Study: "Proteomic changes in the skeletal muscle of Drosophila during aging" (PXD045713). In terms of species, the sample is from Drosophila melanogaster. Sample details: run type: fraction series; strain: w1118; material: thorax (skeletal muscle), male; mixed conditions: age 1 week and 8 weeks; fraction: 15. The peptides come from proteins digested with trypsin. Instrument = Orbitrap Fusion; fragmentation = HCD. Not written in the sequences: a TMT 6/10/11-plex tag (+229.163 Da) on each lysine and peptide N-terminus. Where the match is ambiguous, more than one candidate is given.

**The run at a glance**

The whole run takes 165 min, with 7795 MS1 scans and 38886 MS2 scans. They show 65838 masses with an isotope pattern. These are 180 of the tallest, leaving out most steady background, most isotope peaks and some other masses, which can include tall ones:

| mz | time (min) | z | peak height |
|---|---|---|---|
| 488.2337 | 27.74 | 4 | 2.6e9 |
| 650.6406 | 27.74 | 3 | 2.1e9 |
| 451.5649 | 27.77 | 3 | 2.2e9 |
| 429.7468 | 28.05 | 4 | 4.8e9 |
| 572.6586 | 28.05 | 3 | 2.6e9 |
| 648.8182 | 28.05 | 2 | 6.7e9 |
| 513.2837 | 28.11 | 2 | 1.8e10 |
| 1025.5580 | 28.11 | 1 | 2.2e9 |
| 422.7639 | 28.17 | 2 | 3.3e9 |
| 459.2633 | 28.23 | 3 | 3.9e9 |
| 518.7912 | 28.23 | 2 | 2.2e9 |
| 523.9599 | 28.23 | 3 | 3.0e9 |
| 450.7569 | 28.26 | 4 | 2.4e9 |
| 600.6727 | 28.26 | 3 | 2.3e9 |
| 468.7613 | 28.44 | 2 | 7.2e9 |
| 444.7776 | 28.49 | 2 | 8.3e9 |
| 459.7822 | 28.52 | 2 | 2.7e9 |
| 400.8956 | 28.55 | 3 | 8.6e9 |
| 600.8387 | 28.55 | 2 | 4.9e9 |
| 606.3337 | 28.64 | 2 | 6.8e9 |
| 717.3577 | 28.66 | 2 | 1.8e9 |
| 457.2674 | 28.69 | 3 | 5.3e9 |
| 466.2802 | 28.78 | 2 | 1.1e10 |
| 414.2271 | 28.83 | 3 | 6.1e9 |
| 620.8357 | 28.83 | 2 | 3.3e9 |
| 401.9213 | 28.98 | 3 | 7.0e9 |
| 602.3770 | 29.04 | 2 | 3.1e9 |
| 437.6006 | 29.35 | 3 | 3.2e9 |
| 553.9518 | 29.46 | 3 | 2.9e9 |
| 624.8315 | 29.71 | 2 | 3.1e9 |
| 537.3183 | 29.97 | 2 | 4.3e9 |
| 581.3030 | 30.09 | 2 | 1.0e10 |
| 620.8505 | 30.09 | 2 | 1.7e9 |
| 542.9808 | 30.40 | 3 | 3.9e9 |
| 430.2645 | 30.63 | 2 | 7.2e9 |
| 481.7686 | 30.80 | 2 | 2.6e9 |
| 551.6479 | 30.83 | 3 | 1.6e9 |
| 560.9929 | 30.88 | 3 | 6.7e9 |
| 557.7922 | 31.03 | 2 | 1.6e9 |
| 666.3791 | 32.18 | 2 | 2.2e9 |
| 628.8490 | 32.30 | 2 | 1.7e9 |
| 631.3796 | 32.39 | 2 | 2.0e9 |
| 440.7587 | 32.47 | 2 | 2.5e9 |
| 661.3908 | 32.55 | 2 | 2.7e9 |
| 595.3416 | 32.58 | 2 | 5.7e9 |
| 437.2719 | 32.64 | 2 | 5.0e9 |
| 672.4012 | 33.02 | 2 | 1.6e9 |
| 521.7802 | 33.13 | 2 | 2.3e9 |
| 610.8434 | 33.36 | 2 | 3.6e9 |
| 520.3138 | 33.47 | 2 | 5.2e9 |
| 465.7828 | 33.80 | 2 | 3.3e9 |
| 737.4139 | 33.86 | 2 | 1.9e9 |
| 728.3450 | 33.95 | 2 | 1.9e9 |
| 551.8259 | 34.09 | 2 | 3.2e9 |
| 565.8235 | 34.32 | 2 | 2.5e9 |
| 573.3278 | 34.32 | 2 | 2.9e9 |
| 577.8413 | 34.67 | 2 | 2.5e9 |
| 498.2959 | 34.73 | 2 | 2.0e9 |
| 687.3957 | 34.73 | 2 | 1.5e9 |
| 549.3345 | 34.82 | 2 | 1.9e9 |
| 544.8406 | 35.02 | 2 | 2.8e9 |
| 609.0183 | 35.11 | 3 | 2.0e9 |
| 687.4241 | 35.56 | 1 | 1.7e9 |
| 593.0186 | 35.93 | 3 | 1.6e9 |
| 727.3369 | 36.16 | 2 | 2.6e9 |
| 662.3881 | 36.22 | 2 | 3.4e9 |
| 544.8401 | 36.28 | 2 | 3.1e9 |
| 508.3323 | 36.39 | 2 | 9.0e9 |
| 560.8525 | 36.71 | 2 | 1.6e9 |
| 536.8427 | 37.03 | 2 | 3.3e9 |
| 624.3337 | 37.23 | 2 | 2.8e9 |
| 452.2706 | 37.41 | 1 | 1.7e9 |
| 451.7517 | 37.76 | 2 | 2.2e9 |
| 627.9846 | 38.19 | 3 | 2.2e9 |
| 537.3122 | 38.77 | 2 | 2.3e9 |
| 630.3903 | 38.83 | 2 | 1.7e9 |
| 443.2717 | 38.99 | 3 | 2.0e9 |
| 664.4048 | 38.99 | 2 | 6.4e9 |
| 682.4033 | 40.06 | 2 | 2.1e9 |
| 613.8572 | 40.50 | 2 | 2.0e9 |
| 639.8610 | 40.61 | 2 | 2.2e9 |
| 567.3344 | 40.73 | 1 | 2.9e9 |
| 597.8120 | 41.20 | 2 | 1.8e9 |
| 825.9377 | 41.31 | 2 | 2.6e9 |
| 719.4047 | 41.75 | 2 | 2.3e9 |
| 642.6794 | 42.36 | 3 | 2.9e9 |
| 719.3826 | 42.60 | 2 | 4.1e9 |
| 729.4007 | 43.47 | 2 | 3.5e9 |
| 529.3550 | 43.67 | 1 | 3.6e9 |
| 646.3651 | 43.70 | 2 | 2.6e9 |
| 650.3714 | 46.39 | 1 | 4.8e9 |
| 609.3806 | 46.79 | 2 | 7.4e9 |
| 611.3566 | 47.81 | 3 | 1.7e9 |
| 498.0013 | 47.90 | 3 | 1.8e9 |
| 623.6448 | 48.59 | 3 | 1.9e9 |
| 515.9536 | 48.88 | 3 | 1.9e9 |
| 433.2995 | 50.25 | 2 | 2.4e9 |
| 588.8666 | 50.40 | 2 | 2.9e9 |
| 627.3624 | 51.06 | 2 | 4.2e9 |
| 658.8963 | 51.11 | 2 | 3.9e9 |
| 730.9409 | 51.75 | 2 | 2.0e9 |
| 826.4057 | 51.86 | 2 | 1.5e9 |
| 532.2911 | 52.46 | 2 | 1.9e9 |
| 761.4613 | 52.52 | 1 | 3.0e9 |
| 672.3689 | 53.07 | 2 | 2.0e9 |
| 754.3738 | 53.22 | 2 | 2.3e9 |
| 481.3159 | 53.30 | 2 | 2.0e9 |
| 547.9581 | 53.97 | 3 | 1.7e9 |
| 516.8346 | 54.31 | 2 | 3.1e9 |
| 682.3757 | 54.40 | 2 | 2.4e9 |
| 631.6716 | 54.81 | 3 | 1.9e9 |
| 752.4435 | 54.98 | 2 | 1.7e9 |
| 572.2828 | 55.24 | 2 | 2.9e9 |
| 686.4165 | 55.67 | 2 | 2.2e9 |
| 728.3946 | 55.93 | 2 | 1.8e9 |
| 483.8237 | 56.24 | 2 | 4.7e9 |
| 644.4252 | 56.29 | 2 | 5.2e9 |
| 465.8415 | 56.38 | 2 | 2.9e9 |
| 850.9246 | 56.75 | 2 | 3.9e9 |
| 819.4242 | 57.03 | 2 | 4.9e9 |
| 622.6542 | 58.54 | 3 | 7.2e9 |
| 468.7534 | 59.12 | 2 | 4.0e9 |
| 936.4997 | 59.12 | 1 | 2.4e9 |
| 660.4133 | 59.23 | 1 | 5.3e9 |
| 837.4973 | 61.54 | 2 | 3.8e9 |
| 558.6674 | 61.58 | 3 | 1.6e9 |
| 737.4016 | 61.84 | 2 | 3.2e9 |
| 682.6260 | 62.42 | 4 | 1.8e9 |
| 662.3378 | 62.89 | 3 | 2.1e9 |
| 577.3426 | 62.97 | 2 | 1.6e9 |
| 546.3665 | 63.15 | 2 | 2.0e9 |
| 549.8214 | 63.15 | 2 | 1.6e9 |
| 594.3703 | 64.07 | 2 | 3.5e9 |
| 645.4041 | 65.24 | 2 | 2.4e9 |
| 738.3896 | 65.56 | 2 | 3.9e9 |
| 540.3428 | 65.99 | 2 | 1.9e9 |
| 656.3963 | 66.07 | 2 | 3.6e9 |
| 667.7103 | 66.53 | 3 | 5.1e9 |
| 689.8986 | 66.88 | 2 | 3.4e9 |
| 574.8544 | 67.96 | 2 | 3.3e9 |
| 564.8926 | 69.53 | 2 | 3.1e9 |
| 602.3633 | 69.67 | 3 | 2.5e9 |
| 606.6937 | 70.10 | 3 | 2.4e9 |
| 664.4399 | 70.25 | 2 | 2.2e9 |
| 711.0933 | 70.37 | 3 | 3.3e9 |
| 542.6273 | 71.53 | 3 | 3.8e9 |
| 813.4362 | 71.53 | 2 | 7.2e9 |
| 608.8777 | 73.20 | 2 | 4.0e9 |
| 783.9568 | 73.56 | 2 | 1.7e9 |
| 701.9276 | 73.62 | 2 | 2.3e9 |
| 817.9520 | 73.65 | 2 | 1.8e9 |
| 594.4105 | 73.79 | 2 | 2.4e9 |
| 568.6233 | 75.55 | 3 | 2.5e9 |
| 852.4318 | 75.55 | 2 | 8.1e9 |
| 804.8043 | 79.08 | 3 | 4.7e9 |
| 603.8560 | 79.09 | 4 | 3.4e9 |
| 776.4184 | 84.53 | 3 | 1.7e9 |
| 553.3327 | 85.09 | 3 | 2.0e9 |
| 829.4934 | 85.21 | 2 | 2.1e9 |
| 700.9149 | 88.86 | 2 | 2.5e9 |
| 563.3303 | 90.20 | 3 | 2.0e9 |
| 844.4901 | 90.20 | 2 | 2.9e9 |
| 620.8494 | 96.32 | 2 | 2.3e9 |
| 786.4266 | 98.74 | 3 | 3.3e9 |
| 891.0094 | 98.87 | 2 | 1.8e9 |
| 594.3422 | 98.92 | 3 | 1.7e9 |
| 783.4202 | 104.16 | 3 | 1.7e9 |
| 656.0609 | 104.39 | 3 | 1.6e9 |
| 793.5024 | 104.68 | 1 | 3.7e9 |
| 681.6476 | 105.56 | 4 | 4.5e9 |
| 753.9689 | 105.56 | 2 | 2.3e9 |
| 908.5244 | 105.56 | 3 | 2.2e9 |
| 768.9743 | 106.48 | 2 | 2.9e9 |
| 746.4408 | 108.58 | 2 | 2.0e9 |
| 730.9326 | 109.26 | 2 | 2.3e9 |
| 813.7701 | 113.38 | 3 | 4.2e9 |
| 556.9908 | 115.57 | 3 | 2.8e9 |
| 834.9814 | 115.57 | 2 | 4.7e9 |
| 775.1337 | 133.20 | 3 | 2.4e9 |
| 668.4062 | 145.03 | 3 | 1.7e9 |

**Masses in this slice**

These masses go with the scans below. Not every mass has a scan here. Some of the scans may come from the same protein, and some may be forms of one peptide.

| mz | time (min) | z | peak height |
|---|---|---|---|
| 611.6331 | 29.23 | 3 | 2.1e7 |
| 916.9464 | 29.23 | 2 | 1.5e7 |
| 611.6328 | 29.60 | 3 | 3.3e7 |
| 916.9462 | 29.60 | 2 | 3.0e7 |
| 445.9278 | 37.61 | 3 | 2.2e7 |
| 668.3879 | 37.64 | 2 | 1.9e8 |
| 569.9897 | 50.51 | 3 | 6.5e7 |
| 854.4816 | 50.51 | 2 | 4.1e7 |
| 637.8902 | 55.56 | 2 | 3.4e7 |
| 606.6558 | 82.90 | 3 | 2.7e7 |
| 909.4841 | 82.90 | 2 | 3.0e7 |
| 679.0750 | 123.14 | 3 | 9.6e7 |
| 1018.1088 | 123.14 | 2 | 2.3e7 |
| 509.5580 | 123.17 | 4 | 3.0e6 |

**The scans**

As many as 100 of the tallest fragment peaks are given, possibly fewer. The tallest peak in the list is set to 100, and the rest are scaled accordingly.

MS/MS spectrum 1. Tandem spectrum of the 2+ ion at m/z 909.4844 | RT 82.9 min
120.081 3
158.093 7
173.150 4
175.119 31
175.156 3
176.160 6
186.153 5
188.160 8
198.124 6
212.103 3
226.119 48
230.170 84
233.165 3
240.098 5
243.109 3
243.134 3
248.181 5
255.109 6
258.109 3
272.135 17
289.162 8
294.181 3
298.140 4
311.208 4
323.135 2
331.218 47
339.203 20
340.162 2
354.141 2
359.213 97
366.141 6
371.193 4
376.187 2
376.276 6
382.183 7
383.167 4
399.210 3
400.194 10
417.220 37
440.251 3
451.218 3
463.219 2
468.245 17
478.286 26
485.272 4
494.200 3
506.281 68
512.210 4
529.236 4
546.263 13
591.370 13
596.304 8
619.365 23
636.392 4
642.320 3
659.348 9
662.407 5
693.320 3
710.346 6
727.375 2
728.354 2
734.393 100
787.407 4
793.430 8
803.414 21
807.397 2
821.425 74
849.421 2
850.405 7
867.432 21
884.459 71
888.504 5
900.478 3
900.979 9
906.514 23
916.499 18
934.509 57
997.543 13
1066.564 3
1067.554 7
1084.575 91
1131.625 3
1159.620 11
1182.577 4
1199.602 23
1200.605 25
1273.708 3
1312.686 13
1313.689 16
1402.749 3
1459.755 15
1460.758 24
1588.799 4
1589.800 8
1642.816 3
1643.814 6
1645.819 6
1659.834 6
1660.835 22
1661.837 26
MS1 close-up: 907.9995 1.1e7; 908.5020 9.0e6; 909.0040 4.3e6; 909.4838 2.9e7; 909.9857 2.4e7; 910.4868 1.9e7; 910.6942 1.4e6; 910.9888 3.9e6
Peptide: EFIDSLPQIEQNR - 99%
Annotated peaks: y1 +R = 175.119, y2 +N = 289.162, y3 +Q = 417.220, y4 +E = 546.263, y5 +I = 659.348, y6 +Q = 787.407, y7 +P = 884.459, y8 +L = 997.543, y9 +S = 1084.575, y10 +D = 1199.602, y11 +I = 1312.686, y12 +F = 1459.755, b1 +E = 359.213, b2 +F = 506.281, b3 +I = 619.365, b4 +D = 734.393, b5 +S = 821.425, b6 +L = 934.509, b8 +PQ = 1159.620, y1-17 = 158.093, y2-17 = 272.135, y3-18 = 399.210, y3-17 = 400.194, y4-17 = 529.236, y5-17 = 642.320, y7-17 = 867.432, y9-18 = 1066.564, y9-17 = 1067.554, y10-17 = 1182.577, b5-18 = 803.414, b6-18 = 916.499, a1 = 331.218, a2 = 478.286, a3 = 591.370, a5 = 793.430, a6 = 906.514, a8 = 1131.625, precursor-18^2 = 900.478, precursor-17^2 = 900.979, int PQ-28 = 198.124, int PQ = 226.119, int EQ-18 = 240.098, int QN = 243.109, int IE = 243.134, int EQ = 258.109, int LPQ = 339.203, int QIE = 371.193, int FID = 376.187, int FIDS = 463.219, int PQIE = 468.245, int PQIEQ = 596.304, int PQIEQN = 710.346, imm(F) = 120.081, intact tag = 230.170, y10 13C = 1200.605, y11 13C = 1313.689, y12 13C = 1460.758

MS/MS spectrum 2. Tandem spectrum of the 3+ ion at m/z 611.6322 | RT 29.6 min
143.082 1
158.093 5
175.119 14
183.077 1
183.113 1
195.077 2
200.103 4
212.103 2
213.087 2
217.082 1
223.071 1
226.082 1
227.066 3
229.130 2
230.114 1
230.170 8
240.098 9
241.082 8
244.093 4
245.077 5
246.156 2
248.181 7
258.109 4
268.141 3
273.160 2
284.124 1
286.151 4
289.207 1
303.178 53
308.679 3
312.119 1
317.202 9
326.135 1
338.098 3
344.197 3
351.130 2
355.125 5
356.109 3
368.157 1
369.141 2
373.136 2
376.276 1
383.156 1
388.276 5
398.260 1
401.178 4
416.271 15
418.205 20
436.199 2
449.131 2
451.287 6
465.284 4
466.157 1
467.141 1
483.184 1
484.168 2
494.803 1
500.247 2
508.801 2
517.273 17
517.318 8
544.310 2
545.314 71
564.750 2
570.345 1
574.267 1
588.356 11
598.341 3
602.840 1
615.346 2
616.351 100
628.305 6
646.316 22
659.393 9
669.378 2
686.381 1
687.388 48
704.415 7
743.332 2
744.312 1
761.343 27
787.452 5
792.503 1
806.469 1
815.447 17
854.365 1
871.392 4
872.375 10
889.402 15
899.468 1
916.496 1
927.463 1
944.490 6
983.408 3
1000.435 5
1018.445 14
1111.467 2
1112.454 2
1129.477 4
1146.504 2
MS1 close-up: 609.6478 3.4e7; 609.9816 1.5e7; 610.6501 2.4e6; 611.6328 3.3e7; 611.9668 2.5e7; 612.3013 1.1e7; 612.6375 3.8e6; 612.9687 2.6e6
Peptide: SVEAAQEQDEVDGAR - 99%
Annotated peaks: y1 +R = 175.119, y2 +A = 246.156, y3 +G = 303.178, y4 +D = 418.205, y5 +V = 517.273, y6 +E = 646.316, y7 +D = 761.343, y8 +Q = 889.402, y9 +E = 1018.445, y10 +Q = 1146.504, b1 +S = 317.202, b2 +V = 416.271, b3 +E = 545.314, b4 +A = 616.351, b5 +A = 687.388, b6 +Q = 815.447, b7 +E = 944.490, y1-17 = 158.093, y2-17 = 229.130, y3-17 = 286.151, y4-17 = 401.178, y5-17 = 500.247, y6-18 = 628.305, y7-18 = 743.332, y7-17 = 744.312, y8-18 = 871.392, y8-17 = 872.375, y8-18^2 = 436.199, y9-18 = 1000.435, y10-17 = 1129.477, y10-18^2 = 564.750, b2-18 = 398.260, b4-18 = 598.341, b5-18 = 669.378, b7-17 = 927.463, a1 = 289.207, a2 = 388.276, a3 = 517.318, a4 = 588.356, a5 = 659.393, a6 = 787.452, a7 = 916.496, int AA = 143.082, int AQ = 200.103, int DE-28 = 217.082, int DE-18 = 227.066, int QE-28 = 230.114, int QE-18 = 240.098, int QD = 244.093, int DE = 245.077, int QE = 258.109, int EQD-18 = 355.125, int EQD = 373.136, intact tag = 230.170

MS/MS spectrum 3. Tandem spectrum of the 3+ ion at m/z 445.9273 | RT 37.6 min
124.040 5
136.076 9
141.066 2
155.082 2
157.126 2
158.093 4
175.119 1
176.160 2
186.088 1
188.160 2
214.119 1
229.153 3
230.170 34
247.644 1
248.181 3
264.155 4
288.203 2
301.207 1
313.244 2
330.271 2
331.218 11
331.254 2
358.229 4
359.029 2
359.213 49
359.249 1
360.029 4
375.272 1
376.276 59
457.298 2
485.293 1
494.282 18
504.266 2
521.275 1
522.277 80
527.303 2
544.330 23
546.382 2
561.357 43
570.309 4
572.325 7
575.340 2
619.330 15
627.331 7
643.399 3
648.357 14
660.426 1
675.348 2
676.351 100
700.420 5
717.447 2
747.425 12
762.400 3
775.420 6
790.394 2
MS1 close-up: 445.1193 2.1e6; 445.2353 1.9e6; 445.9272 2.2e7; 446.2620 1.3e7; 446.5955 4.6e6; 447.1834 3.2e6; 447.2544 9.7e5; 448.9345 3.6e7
Peptide: EYPGVNAK - 99%
Annotated peaks: y1 +K = 376.276, y3 +NA = 561.357, y4 +V = 660.426, y5 +G = 717.447, b1 +E = 359.213, b2 +Y = 522.277, b3 +P = 619.330, b4 +G = 676.351, b5 +V = 775.420, y1-17 = 359.249, y3-17 = 544.330, y4-17 = 643.399, y5-17 = 700.420, b2-18 = 504.266, a1 = 331.218, a2 = 494.282, a4 = 648.357, a5 = 747.425, int PG = 155.082, int NA-28 = 158.093, int NA = 186.088, int VN = 214.119, imm(Y) = 136.076, intact tag = 230.170

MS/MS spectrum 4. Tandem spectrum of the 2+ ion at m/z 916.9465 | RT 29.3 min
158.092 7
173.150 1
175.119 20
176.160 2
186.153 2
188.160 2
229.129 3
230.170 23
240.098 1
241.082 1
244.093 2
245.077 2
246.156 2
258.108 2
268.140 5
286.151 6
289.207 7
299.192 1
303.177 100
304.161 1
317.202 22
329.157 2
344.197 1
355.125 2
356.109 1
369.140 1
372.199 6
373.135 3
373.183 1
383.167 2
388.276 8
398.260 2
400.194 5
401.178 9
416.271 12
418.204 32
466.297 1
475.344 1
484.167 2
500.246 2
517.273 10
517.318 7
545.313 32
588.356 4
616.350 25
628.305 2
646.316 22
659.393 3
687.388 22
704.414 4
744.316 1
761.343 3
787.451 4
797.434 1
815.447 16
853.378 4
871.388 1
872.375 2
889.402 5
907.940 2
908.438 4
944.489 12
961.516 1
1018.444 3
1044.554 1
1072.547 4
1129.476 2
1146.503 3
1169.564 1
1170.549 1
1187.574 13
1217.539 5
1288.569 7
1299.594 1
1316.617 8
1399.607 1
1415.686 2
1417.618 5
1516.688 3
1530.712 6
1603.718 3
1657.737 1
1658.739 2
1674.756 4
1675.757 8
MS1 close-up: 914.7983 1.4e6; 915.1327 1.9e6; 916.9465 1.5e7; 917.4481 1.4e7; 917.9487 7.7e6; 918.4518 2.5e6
The same neutral mass as scan 2, at another charge and at about the same time. The peaks in common include that scan's y3, y4, y5, y6, y7, y8, y9 and y10.
Peptide: SVEAAQEQDEVDGAR - 99%
Annotated peaks: y1 +R = 175.119, y2 +A = 246.156, y3 +G = 303.177, y4 +D = 418.204, y5 +V = 517.273, y6 +E = 646.316, y7 +D = 761.343, y8 +Q = 889.402, y9 +E = 1018.444, y10 +Q = 1146.503, y11 +A = 1217.539, y12 +A = 1288.569, y13 +E = 1417.618, y14 +V = 1516.688, b1 +S = 317.202, b2 +V = 416.271, b3 +E = 545.313, b4 +A = 616.350, b5 +A = 687.388, b6 +Q = 815.447, b7 +E = 944.489, b8 +Q = 1072.547, b9 +D = 1187.574, b10 +E = 1316.617, b11 +V = 1415.686, b12 +D = 1530.712, y1-17 = 158.092, y2-17 = 229.129, y3-17 = 286.151, y4-18 = 400.194, y4-17 = 401.178, y5-17 = 500.246, y6-18 = 628.305, y7-17 = 744.316, y8-18 = 871.388, y8-17 = 872.375, y10-17 = 1129.476, y13-18 = 1399.607, b2-18 = 398.260, b6-18 = 797.434, b9-18 = 1169.564, b9-17 = 1170.549, b10-17 = 1299.594, a1 = 289.207, a2 = 388.276, a3 = 517.318, a4 = 588.356, a5 = 659.393, a6 = 787.451, a8 = 1044.554, precursor-18^2 = 907.940, precursor-17^2 = 908.438, int QE-18 = 240.098, int QD = 244.093, int DE = 245.077, int QE = 258.108, int EQD-18 = 355.125, int EQD = 373.135, intact tag = 230.170

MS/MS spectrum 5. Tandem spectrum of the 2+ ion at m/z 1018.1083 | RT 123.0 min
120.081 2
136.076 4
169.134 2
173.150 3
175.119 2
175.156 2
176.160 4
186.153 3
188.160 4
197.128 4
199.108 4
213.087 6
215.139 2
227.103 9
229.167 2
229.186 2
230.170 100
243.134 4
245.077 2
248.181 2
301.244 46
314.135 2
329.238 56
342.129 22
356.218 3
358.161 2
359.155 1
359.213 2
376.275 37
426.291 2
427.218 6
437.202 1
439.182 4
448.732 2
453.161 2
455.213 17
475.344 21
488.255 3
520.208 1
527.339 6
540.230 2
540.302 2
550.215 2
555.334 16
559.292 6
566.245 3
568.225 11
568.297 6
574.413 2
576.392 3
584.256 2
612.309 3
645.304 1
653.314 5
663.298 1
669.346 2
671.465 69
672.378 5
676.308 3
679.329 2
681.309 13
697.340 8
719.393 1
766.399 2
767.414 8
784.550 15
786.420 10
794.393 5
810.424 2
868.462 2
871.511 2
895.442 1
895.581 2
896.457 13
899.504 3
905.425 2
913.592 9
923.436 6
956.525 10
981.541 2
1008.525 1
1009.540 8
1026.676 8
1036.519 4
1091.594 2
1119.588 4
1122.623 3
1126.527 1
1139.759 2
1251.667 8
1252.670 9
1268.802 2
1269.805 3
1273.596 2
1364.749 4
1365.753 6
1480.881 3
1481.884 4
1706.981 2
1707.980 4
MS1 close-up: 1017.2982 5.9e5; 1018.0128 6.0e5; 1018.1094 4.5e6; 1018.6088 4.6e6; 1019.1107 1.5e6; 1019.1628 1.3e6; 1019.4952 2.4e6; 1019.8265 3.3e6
Peptide: VPEPDEIIELPVVK - 99%
Annotated peaks: y1 +K = 376.275, y2 +V = 475.344, y3 +V = 574.413, y4 +P = 671.465, y5 +L = 784.550, y6 +E = 913.592, y7 +I = 1026.676, y8 +I = 1139.759, y9 +E = 1268.802, y11 +PD = 1480.881, y13 +PE = 1706.981, b1 +V = 329.238, b2 +P = 426.291, b3 +E = 555.334, b5 +PD = 767.414, b6 +E = 896.457, b7 +I = 1009.540, b8 +I = 1122.623, b9 +E = 1251.667, b10 +L = 1364.749, y6-18 = 895.581, a1 = 301.244, a3 = 527.339, a6 = 868.462, a7 = 981.541, int PV-28 = 169.134, int PV = 197.128, int PE-28 = 199.108, int PD = 213.087, int EI-28 = 215.139, int PE = 227.103, int EI = 243.134, int DE = 245.077, int EPD = 342.129, int EII = 356.218, int DEI = 358.161, int PEPD = 439.182, int PDEI = 455.213, int PEPDE = 568.225, int PDEII = 568.297, int PEPDEI = 681.309, int PDEIIE = 697.340, intact tag = 230.170, b9 13C = 1252.670, y9 13C = 1269.805, b10 13C = 1365.753, y11 13C = 1481.884

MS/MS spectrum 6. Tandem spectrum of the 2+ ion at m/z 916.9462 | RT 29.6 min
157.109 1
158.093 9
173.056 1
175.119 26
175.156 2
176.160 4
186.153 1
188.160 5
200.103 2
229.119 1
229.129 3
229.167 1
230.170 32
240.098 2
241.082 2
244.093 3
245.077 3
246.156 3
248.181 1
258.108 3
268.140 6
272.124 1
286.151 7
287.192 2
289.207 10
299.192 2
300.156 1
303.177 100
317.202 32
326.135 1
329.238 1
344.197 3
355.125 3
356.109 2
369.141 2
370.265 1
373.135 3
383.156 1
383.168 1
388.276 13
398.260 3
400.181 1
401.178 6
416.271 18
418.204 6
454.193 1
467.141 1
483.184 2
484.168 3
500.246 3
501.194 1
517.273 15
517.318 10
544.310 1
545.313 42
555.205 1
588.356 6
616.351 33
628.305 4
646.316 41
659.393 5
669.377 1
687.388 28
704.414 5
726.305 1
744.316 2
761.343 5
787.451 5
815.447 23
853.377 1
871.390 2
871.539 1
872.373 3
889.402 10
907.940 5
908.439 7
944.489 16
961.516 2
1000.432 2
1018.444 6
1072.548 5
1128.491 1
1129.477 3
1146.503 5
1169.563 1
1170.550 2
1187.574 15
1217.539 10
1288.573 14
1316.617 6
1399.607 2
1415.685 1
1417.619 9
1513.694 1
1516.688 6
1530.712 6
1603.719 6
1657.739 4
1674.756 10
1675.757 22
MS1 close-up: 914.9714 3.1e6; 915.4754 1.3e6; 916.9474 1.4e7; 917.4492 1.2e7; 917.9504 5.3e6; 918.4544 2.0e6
Same precursor as scan 4 and at about the same time. Recurring here: that scan's y7, y8, y9, y10, y11, y12, y13 and y14.
Peptide: SVEAAQEQDEVDGAR - 99%
Annotated peaks: y1 +R = 175.119, y2 +A = 246.156, y3 +G = 303.177, y4 +D = 418.204, y5 +V = 517.273, y6 +E = 646.316, y7 +D = 761.343, y8 +Q = 889.402, y9 +E = 1018.444, y10 +Q = 1146.503, y11 +A = 1217.539, y12 +A = 1288.573, y13 +E = 1417.619, y14 +V = 1516.688, b1 +S = 317.202, b2 +V = 416.271, b3 +E = 545.313, b4 +A = 616.351, b5 +A = 687.388, b6 +Q = 815.447, b7 +E = 944.489, b8 +Q = 1072.548, b9 +D = 1187.574, b10 +E = 1316.617, b11 +V = 1415.685, b12 +D = 1530.712, y1-18 = 157.109, y1-17 = 158.093, y2-17 = 229.129, y3-17 = 286.151, y4-17 = 401.178, y5-17 = 500.246, y6-18 = 628.305, y7-17 = 744.316, y8-18 = 871.390, y8-17 = 872.373, y9-18 = 1000.432, y10-18 = 1128.491, y10-17 = 1129.477, y13-18 = 1399.607, b2-18 = 398.260, b5-18 = 669.377, b9-18 = 1169.563, b9-17 = 1170.550, b12-17 = 1513.694, a1 = 289.207, a2 = 388.276, a3 = 517.318, a4 = 588.356, a5 = 659.393, a6 = 787.451, precursor-18^2 = 907.940, precursor-17^2 = 908.439, int DG = 173.056, int AQ = 200.103, int VE = 229.119, int QE-18 = 240.098, int QD = 244.093, int DE = 245.077, int QE = 258.108, int EAA = 272.124, int VEA = 300.156, int EQD-18 = 355.125, int EQD = 373.135, int EAAQ = 400.181, int QEQD = 501.194, intact tag = 230.170

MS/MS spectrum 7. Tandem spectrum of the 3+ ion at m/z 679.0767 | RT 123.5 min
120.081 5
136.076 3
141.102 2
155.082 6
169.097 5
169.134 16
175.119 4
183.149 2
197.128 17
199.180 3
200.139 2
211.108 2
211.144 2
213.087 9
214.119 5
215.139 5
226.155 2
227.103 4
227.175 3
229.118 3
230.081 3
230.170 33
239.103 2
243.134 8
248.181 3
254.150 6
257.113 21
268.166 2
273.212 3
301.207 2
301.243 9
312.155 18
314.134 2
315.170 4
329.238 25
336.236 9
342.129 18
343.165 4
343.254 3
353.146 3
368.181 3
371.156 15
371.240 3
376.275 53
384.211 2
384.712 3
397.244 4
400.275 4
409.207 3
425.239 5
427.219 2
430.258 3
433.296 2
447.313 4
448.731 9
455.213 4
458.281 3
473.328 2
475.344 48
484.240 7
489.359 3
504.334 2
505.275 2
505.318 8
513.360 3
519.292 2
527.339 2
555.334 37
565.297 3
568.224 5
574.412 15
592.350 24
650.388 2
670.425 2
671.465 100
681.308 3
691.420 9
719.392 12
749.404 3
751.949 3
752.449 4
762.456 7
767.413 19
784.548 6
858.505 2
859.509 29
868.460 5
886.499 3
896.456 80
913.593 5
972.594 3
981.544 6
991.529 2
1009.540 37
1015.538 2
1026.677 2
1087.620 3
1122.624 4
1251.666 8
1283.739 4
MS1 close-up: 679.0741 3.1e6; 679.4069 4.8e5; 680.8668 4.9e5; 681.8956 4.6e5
The same neutral mass as scan 5, at another charge. Recurring here: that scan's b9, y1, y2, y3, y4, y5, y6 and y7.
Peptide: VPEPDEIIELPVVK - 99%
Annotated peaks: y1 +K = 376.275, y2 +V = 475.344, y3 +V = 574.412, y4 +P = 671.465, y4^2 = 336.236, y5 +L = 784.548, y6 +E = 913.593, y7 +I = 1026.677, b1 +V = 329.238, b3 +PE = 555.334, b5 +PD = 767.413, b6 +E = 896.456, b7 +I = 1009.540, b8 +I = 1122.624, b9 +E = 1251.666, b5-18 = 749.404, b7-18 = 991.529, a1 = 301.243, a3 = 527.339, a6 = 868.460, a7 = 981.544, int PV-28 = 169.134, int LP-28 = 183.149, int PV = 197.128, int II-28 = 199.180, int LP = 211.144, int PD = 213.087, int EI-28 = 215.139, int PE = 227.103, int II = 227.175, int EI = 243.134, int EPD = 342.129, int PDEI = 455.213, int PEPDE = 568.224, int PEPDEI = 681.308, intact tag = 230.170

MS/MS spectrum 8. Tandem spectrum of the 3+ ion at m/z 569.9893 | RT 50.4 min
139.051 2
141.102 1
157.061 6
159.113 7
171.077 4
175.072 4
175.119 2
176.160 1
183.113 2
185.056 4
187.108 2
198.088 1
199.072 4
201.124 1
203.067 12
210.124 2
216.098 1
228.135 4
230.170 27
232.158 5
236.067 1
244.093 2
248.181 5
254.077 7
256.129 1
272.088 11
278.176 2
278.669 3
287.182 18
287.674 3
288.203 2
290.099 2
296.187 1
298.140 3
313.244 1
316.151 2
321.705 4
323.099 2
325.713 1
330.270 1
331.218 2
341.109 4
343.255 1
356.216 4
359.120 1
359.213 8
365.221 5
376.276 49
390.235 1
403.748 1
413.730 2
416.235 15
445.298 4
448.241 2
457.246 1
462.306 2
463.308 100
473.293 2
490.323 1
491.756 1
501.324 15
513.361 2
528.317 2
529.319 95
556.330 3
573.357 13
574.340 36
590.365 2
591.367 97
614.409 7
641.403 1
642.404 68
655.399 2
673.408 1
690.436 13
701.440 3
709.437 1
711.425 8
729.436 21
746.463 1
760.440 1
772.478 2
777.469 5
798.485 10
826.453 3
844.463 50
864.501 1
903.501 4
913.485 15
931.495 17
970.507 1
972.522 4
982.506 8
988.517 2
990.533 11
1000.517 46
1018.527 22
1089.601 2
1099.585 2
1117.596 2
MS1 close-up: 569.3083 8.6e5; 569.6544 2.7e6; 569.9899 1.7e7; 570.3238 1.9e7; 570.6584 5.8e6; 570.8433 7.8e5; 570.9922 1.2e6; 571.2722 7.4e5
Peptide: EGLLSDSSVQSK - 99%
Annotated peaks: y1 +K = 376.276, y2 +S = 463.308, y2^2 = 232.158, y3 +Q = 591.367, y3^2 = 296.187, y4 +V = 690.436, y5 +S = 777.469, y6 +S = 864.501, b1 +E = 359.213, b2 +G = 416.235, b3 +L = 529.319, b4 +L = 642.404, b5 +S = 729.436, b6 +D = 844.463, b7 +S = 931.495, b8 +S = 1018.527, b9 +V = 1117.596, y2-18 = 445.298, y3-18 = 573.357, y3-17 = 574.340, y3-18^2 = 287.182, y3-17^2 = 287.674, y4-17 = 673.408, y5-17 = 760.440, b5-18 = 711.425, b6-18 = 826.453, b7-18 = 913.485, b8-18 = 1000.517, b9-18 = 1099.585, a1 = 331.218, a3 = 501.324, a4 = 614.409, a5 = 701.440, a7 = 903.501, a8 = 990.533, a9 = 1089.601, int SS-18 = 157.061, int SV-28 = 159.113, int SS = 175.072, int LS-18 = 183.113, int SD-18 = 185.056, int SV = 187.108, int QS-18 = 198.088, int LS = 201.124, int SD = 203.067, int QS = 216.098, int VQ = 228.135, int SDS-18 = 272.088, int SDS = 290.099, int LSD-18 = 298.140, int LSD = 316.151, intact tag = 230.170

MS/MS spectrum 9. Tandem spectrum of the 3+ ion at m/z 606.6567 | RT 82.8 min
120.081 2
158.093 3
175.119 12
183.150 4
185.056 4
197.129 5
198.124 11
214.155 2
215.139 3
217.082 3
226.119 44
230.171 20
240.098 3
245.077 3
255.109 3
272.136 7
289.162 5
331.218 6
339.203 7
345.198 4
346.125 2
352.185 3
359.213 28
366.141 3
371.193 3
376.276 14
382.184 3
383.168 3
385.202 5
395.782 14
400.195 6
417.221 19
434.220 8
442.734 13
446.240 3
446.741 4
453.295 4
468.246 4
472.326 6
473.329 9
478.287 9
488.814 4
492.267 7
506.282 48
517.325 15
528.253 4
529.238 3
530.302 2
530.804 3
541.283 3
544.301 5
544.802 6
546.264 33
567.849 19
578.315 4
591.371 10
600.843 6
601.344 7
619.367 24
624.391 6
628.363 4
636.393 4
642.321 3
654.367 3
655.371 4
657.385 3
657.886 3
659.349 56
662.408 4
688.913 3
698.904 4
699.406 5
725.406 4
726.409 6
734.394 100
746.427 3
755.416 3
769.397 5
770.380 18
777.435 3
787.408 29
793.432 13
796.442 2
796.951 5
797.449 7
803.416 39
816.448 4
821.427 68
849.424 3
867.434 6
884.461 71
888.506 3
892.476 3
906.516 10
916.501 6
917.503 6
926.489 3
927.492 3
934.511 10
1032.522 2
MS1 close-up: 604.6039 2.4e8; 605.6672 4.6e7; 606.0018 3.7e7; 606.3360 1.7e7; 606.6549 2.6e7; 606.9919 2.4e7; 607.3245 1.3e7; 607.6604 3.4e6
Same neutral mass as scan 1, in a different charge state and at about the same time. Recurring here: that scan's b6, y1, y2, y3, y4, y5, y6 and y7.
Peptide: EFIDSLPQIEQNR - 99%
Annotated peaks: y1 +R = 175.119, y2 +N = 289.162, y3 +Q = 417.221, y4 +E = 546.264, y5 +I = 659.349, y6 +Q = 787.408, y7 +P = 884.461, y7^2 = 442.734, b1 +E = 359.213, b2 +F = 506.282, b3 +I = 619.367, b4 +D = 734.394, b5 +S = 821.427, b6 +L = 934.511, y1-17 = 158.093, y2-17 = 272.136, y3-17 = 400.195, y4-18 = 528.253, y4-17 = 529.238, y5-17 = 642.321, y6-18 = 769.397, y6-17 = 770.380, y6-18^2 = 385.202, y7-17 = 867.434, y7-17^2 = 434.220, b5-18 = 803.416, b6-18 = 916.501, a1 = 331.218, a2 = 478.287, a3 = 591.371, a5 = 793.432, a6 = 906.516, int PQ-28 = 198.124, int PQ = 226.119, int LPQ = 339.203, int QIE = 371.193, int PQIE = 468.246, imm(F) = 120.081, intact tag = 230.171, b6-18 13C = 917.503

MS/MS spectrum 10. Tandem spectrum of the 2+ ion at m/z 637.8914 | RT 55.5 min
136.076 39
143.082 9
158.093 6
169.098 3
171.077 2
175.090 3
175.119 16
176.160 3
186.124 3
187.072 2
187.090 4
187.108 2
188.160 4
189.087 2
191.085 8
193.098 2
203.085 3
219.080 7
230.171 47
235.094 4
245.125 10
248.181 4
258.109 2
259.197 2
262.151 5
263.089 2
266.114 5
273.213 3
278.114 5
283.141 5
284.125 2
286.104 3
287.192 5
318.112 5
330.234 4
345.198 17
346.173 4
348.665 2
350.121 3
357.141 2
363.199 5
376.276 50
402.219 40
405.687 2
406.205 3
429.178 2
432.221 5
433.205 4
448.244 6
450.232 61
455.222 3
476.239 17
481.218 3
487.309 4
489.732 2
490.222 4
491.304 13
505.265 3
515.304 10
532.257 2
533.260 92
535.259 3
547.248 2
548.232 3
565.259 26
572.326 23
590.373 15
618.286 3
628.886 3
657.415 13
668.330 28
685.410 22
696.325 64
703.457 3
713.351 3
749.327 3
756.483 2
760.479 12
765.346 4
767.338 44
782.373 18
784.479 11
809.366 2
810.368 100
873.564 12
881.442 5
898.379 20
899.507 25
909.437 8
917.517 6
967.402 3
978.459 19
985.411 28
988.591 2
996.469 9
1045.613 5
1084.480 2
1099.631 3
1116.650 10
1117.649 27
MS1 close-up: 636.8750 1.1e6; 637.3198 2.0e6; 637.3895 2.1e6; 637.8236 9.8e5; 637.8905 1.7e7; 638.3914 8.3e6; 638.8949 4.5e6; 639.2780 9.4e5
Peptide: GDLGIVDK - 99%
Annotated peaks: y1 +K = 376.276, y2 +D = 491.304, y3 +V = 590.373, y4 +I = 703.457, y5 +G = 760.479, y6 +L = 873.564, y7 +D = 988.591, b1 +G = 287.192, b2 +D = 402.219, b3 +L = 515.304, b4 +G = 572.326, b5 +I = 685.410, b6 +V = 784.479, b7 +D = 899.507, a1 = 259.197, a3 = 487.309, a5 = 657.415, a6 = 756.483, precursor-18^2 = 628.886, intact tag = 230.171

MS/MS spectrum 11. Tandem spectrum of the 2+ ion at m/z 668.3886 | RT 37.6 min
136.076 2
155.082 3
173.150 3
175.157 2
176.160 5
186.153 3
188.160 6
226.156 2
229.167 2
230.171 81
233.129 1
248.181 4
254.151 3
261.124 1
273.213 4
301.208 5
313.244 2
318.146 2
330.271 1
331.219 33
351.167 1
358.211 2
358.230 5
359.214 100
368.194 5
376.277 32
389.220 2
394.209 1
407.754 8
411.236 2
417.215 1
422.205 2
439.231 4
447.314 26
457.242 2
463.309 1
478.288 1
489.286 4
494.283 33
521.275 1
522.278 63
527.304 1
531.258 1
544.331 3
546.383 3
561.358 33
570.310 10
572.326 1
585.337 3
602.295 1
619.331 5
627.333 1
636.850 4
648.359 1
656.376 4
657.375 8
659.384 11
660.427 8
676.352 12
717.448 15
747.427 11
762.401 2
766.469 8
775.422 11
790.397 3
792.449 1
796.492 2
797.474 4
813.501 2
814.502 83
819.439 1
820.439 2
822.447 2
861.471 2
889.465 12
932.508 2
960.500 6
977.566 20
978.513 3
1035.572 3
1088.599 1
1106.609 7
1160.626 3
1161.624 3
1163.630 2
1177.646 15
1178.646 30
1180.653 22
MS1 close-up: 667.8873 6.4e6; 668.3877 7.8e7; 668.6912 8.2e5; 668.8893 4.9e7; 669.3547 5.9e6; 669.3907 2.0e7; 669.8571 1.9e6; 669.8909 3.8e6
Same neutral mass as scan 3, in a different charge state and at about the same time. The peaks in common include that scan's b2, b3, b4, b5, y1, y3, y4 and y5.
Peptide: EYPGVNAK - 99%
Annotated peaks: y1 +K = 376.277, y2 +A = 447.314, y3 +N = 561.358, y4 +V = 660.427, y5 +G = 717.448, y6 +P = 814.502, y6^2 = 407.754, y7 +Y = 977.566, y7^2 = 489.286, b1 +E = 359.214, b2 +Y = 522.278, b3 +P = 619.331, b4 +G = 676.352, b5 +V = 775.422, b6 +N = 889.465, b7 +A = 960.500, y3-17 = 544.331, y6-17 = 797.474, a1 = 331.219, a2 = 494.283, a4 = 648.359, a5 = 747.427, a6 = 861.471, a7 = 932.508, precursor-18^2 = 659.384, int PG = 155.082, int YP-28 = 233.129, int PGV = 254.151, int YP = 261.124, int YPG = 318.146, int PGVN = 368.194, int YPGV = 417.215, int PGVNA = 439.231, imm(Y) = 136.076, intact tag = 230.171

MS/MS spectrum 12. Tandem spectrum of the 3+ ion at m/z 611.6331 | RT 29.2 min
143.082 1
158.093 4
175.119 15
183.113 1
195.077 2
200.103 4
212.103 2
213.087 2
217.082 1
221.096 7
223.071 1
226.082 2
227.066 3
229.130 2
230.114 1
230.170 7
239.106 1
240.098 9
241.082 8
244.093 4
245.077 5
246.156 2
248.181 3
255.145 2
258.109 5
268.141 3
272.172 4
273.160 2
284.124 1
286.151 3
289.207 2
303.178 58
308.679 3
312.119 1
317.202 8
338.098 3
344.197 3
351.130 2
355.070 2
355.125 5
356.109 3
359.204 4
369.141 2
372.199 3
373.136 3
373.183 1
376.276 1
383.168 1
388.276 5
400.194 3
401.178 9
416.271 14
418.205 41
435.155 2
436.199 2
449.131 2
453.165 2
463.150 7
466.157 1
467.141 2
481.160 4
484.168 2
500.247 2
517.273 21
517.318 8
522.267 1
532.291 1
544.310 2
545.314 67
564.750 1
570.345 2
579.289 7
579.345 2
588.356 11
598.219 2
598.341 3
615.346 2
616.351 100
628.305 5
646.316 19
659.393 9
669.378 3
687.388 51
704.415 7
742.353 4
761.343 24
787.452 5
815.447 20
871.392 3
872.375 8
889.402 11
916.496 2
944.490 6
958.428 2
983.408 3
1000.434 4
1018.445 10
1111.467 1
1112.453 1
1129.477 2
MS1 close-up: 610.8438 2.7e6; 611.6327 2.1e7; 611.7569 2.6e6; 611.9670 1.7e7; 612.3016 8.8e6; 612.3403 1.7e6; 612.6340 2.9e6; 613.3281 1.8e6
Same neutral mass as scan 6, at another charge and at about the same time. Shared peaks include that scan's y2, y3, y4, y5, y6, y7, y8 and y9.
Peptide: SVEAAQEQDEVDGAR - 99%
Annotated peaks: y1 +R = 175.119, y2 +A = 246.156, y3 +G = 303.178, y4 +D = 418.205, y5 +V = 517.273, y6 +E = 646.316, y7 +D = 761.343, y8 +Q = 889.402, y9 +E = 1018.445, b1 +S = 317.202, b2 +V = 416.271, b3 +E = 545.314, b4 +A = 616.351, b5 +A = 687.388, b6 +Q = 815.447, b7 +E = 944.490, y1-17 = 158.093, y2-17 = 229.130, y3-17 = 286.151, y4-18 = 400.194, y4-17 = 401.178, y5-17 = 500.247, y6-18 = 628.305, y8-18 = 871.392, y8-17 = 872.375, y8-18^2 = 436.199, y9-18 = 1000.434, y10-17 = 1129.477, y10-18^2 = 564.750, b4-18 = 598.341, b5-18 = 669.378, a1 = 289.207, a2 = 388.276, a3 = 517.318, a4 = 588.356, a5 = 659.393, a6 = 787.452, a7 = 916.496, int AA = 143.082, int AQ = 200.103, int DE-28 = 217.082, int DE-18 = 227.066, int QE-28 = 230.114, int QE-18 = 240.098, int QD = 244.093, int DE = 245.077, int QE = 258.109, int EQD-18 = 355.125, int EQD = 373.136, intact tag = 230.170

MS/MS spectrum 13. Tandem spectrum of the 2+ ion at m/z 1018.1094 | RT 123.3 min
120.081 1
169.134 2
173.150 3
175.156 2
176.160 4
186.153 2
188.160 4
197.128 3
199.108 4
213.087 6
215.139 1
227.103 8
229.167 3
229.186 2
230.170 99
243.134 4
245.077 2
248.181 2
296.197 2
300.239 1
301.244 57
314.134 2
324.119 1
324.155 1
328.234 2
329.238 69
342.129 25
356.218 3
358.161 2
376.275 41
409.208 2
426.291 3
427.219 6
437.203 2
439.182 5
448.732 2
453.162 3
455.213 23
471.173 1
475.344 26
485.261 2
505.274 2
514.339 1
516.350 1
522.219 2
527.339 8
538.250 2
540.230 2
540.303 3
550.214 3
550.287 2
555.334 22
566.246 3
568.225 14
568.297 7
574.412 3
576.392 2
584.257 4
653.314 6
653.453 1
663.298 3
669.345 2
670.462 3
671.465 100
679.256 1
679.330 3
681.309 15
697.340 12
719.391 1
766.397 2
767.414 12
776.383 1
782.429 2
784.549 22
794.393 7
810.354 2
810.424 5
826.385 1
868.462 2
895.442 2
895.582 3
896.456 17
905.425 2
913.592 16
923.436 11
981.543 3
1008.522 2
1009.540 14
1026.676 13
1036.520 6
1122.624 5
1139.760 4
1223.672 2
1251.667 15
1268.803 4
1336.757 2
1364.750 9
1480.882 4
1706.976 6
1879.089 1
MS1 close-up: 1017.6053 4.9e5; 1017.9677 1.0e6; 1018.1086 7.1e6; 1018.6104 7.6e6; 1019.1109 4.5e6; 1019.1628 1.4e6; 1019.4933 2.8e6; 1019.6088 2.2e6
Same precursor as scan 5 and at about the same time. Recurring here: scan 5's y4, y5, y6, y7, y8, y9, y11 and y13.
Peptide: VPEPDEIIELPVVK - 99%
Annotated peaks: y1 +K = 376.275, y2 +V = 475.344, y3 +V = 574.412, y4 +P = 671.465, y5 +L = 784.549, y6 +E = 913.592, y7 +I = 1026.676, y8 +I = 1139.760, y9 +E = 1268.803, y11 +PD = 1480.882, y13 +PE = 1706.976, b1 +V = 329.238, b2 +P = 426.291, b3 +E = 555.334, b5 +PD = 767.414, b6 +E = 896.456, b7 +I = 1009.540, b8 +I = 1122.624, b9 +E = 1251.667, b10 +L = 1364.750, y4-18 = 653.453, y6-18 = 895.582, a1 = 301.244, a3 = 527.339, a6 = 868.462, a7 = 981.543, a9 = 1223.672, a10 = 1336.757, int PV-28 = 169.134, int PV = 197.128, int PE-28 = 199.108, int PD = 213.087, int EI-28 = 215.139, int PE = 227.103, int EI = 243.134, int DE = 245.077, int PVV = 296.197, int EPD-18 = 324.119, int PEP = 324.155, int EPD = 342.129, int EII = 356.218, int DEI = 358.161, int PEPD = 439.182, int PDEI = 455.213, int EPDE = 471.173, int EIIE = 485.261, int PEPDE = 568.225, int PDEII = 568.297, int PEPDEI = 681.309, int PDEIIE = 697.340, intact tag = 230.170

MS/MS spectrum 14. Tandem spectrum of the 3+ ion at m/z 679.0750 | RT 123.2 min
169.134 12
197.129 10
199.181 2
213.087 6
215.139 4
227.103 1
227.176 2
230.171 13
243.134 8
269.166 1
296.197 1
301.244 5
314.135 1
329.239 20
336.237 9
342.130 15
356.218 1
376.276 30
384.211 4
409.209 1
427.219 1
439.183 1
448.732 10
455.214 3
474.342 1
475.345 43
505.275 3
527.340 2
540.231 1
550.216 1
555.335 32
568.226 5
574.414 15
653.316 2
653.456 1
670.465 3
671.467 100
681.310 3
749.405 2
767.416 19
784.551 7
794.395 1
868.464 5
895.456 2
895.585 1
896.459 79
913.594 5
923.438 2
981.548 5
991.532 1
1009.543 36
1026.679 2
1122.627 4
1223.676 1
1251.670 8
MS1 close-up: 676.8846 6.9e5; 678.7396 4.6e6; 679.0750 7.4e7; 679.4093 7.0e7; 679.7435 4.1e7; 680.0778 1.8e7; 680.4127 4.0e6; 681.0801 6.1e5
The same neutral mass as scan 13, at another charge and at about the same time. Recurring here: scan 13's b9, y1, y2, y3, y4, y5, y6 and y7.
Peptide: VPEPDEIIELPVVK - 99%
Annotated peaks: y1 +K = 376.276, y2 +V = 475.345, y3 +V = 574.414, y4 +P = 671.467, y4^2 = 336.237, y5 +L = 784.551, y6 +E = 913.594, y7 +I = 1026.679, b1 +V = 329.239, b3 +PE = 555.335, b5 +PD = 767.416, b6 +E = 896.459, b7 +I = 1009.543, b8 +I = 1122.627, b9 +E = 1251.670, y4-18 = 653.456, y6-18 = 895.585, b5-18 = 749.405, b7-18 = 991.532, a1 = 301.244, a3 = 527.340, a6 = 868.464, a7 = 981.548, a9 = 1223.676, int PV-28 = 169.134, int PV = 197.129, int II-28 = 199.181, int PD = 213.087, int EI-28 = 215.139, int PE = 227.103, int II = 227.176, int EI = 243.134, int PVV = 296.197, int EPD = 342.130, int EII = 356.218, int PEPD = 439.183, int PDEI = 455.214, int PEPDE = 568.226, int PEPDEI = 681.310, intact tag = 230.171

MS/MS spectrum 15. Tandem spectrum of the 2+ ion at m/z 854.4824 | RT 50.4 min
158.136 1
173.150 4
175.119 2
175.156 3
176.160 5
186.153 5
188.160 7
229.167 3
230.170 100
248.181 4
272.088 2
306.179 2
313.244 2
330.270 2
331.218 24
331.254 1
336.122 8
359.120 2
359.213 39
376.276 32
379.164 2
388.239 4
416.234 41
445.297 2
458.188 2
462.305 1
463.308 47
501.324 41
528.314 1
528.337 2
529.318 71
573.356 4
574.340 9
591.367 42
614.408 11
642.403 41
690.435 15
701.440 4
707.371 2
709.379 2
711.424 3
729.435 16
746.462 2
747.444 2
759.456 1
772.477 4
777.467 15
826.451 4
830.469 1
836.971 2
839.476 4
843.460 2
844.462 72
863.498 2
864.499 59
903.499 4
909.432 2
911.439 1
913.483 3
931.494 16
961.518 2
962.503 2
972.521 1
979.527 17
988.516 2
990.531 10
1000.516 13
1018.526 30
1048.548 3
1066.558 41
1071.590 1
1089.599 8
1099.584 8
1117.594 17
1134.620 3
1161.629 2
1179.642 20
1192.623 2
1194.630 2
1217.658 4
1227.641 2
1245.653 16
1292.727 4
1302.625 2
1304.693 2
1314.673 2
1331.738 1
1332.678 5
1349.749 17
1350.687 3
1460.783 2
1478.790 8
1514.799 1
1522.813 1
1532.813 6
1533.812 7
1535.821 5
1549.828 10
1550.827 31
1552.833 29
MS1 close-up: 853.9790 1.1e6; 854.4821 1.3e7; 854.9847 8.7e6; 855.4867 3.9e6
The same neutral mass as scan 8, at another charge and at about the same time. The peaks in common include scan 8's b8, b9, y1, y2, y3, y4, y5 and y6.
Peptide: EGLLSDSSVQSK - 99%
Annotated peaks: y1 +K = 376.276, y2 +S = 463.308, y3 +Q = 591.367, y4 +V = 690.435, y5 +S = 777.467, y6 +S = 864.499, y7 +D = 979.527, y8 +S = 1066.558, y9 +L = 1179.642, y10 +L = 1292.727, y11 +G = 1349.749, b1 +E = 359.213, b2 +G = 416.234, b3 +L = 529.318, b4 +L = 642.403, b5 +S = 729.435, b6 +D = 844.462, b7 +S = 931.494, b8 +S = 1018.526, b9 +V = 1117.594, b10 +Q = 1245.653, b11 +S = 1332.678, y2-18 = 445.297, y3-18 = 573.356, y3-17 = 574.340, y5-18 = 759.456, y7-18 = 961.518, y7-17 = 962.503, y8-18 = 1048.548, y9-18 = 1161.629, y11-18 = 1331.738, b5-18 = 711.424, b6-18 = 826.451, b7-18 = 913.483, b8-18 = 1000.516, b9-18 = 1099.584, b10-18 = 1227.641, b11-18 = 1314.673, a1 = 331.218, a2 = 388.239, a3 = 501.324, a4 = 614.408, a5 = 701.440, a7 = 903.499, a8 = 990.531, a9 = 1089.599, a10 = 1217.658, a11 = 1304.693, intact tag = 230.170

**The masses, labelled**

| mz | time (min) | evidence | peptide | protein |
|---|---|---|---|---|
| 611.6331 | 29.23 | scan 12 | SVEAAQEQDEVDGAR | Uncharacterized protein, isoform H (M9NFP8) |
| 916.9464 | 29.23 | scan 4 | SVEAAQEQDEVDGAR | Uncharacterized protein, isoform H (M9NFP8) |
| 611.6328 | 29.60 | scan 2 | SVEAAQEQDEVDGAR | Uncharacterized protein, isoform H (M9NFP8) |
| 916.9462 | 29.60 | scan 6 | SVEAAQEQDEVDGAR | Uncharacterized protein, isoform H (M9NFP8) |
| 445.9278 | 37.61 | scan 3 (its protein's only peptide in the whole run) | EYPGVNAK | boca (rests on one peptide) |
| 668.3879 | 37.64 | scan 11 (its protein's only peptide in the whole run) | EYPGVNAK | boca (rests on one peptide) |
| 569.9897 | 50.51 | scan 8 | EGLLSDSSVQSK | Uncharacterized protein, isoform H (M9NFP8) |
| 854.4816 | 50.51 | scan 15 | EGLLSDSSVQSK | Uncharacterized protein, isoform H (M9NFP8) |
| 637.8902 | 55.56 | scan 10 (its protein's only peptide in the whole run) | GDLGIVDK | 3'(2'),5'-bisphosphate nucleotidase 1 (Q9VAG9) (rests on one peptide) |
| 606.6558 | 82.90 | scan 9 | EFIDSLPQIEQNR | Uncharacterized protein, isoform H (M9NFP8) |
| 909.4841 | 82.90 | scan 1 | EFIDSLPQIEQNR | Uncharacterized protein, isoform H (M9NFP8) |
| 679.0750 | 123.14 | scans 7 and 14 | VPEPDEIIELPVVK | Uncharacterized protein, isoform H (M9NFP8) |
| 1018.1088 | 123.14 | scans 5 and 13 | VPEPDEIIELPVVK | Uncharacterized protein, isoform H (M9NFP8) |
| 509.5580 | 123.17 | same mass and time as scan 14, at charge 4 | VPEPDEIIELPVVK | Uncharacterized protein, isoform H (M9NFP8) |

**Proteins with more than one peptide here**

- Scans 1, 2, 4, 5, 6, 7, 8, 9, 12, 13, 14 and 15: 4 peptides of Uncharacterized protein, isoform H (CG17926, M9NFP8). These scans cover residues 328-340, 675-688, 1842-1856 and 1954-1965 of its 2540 residues.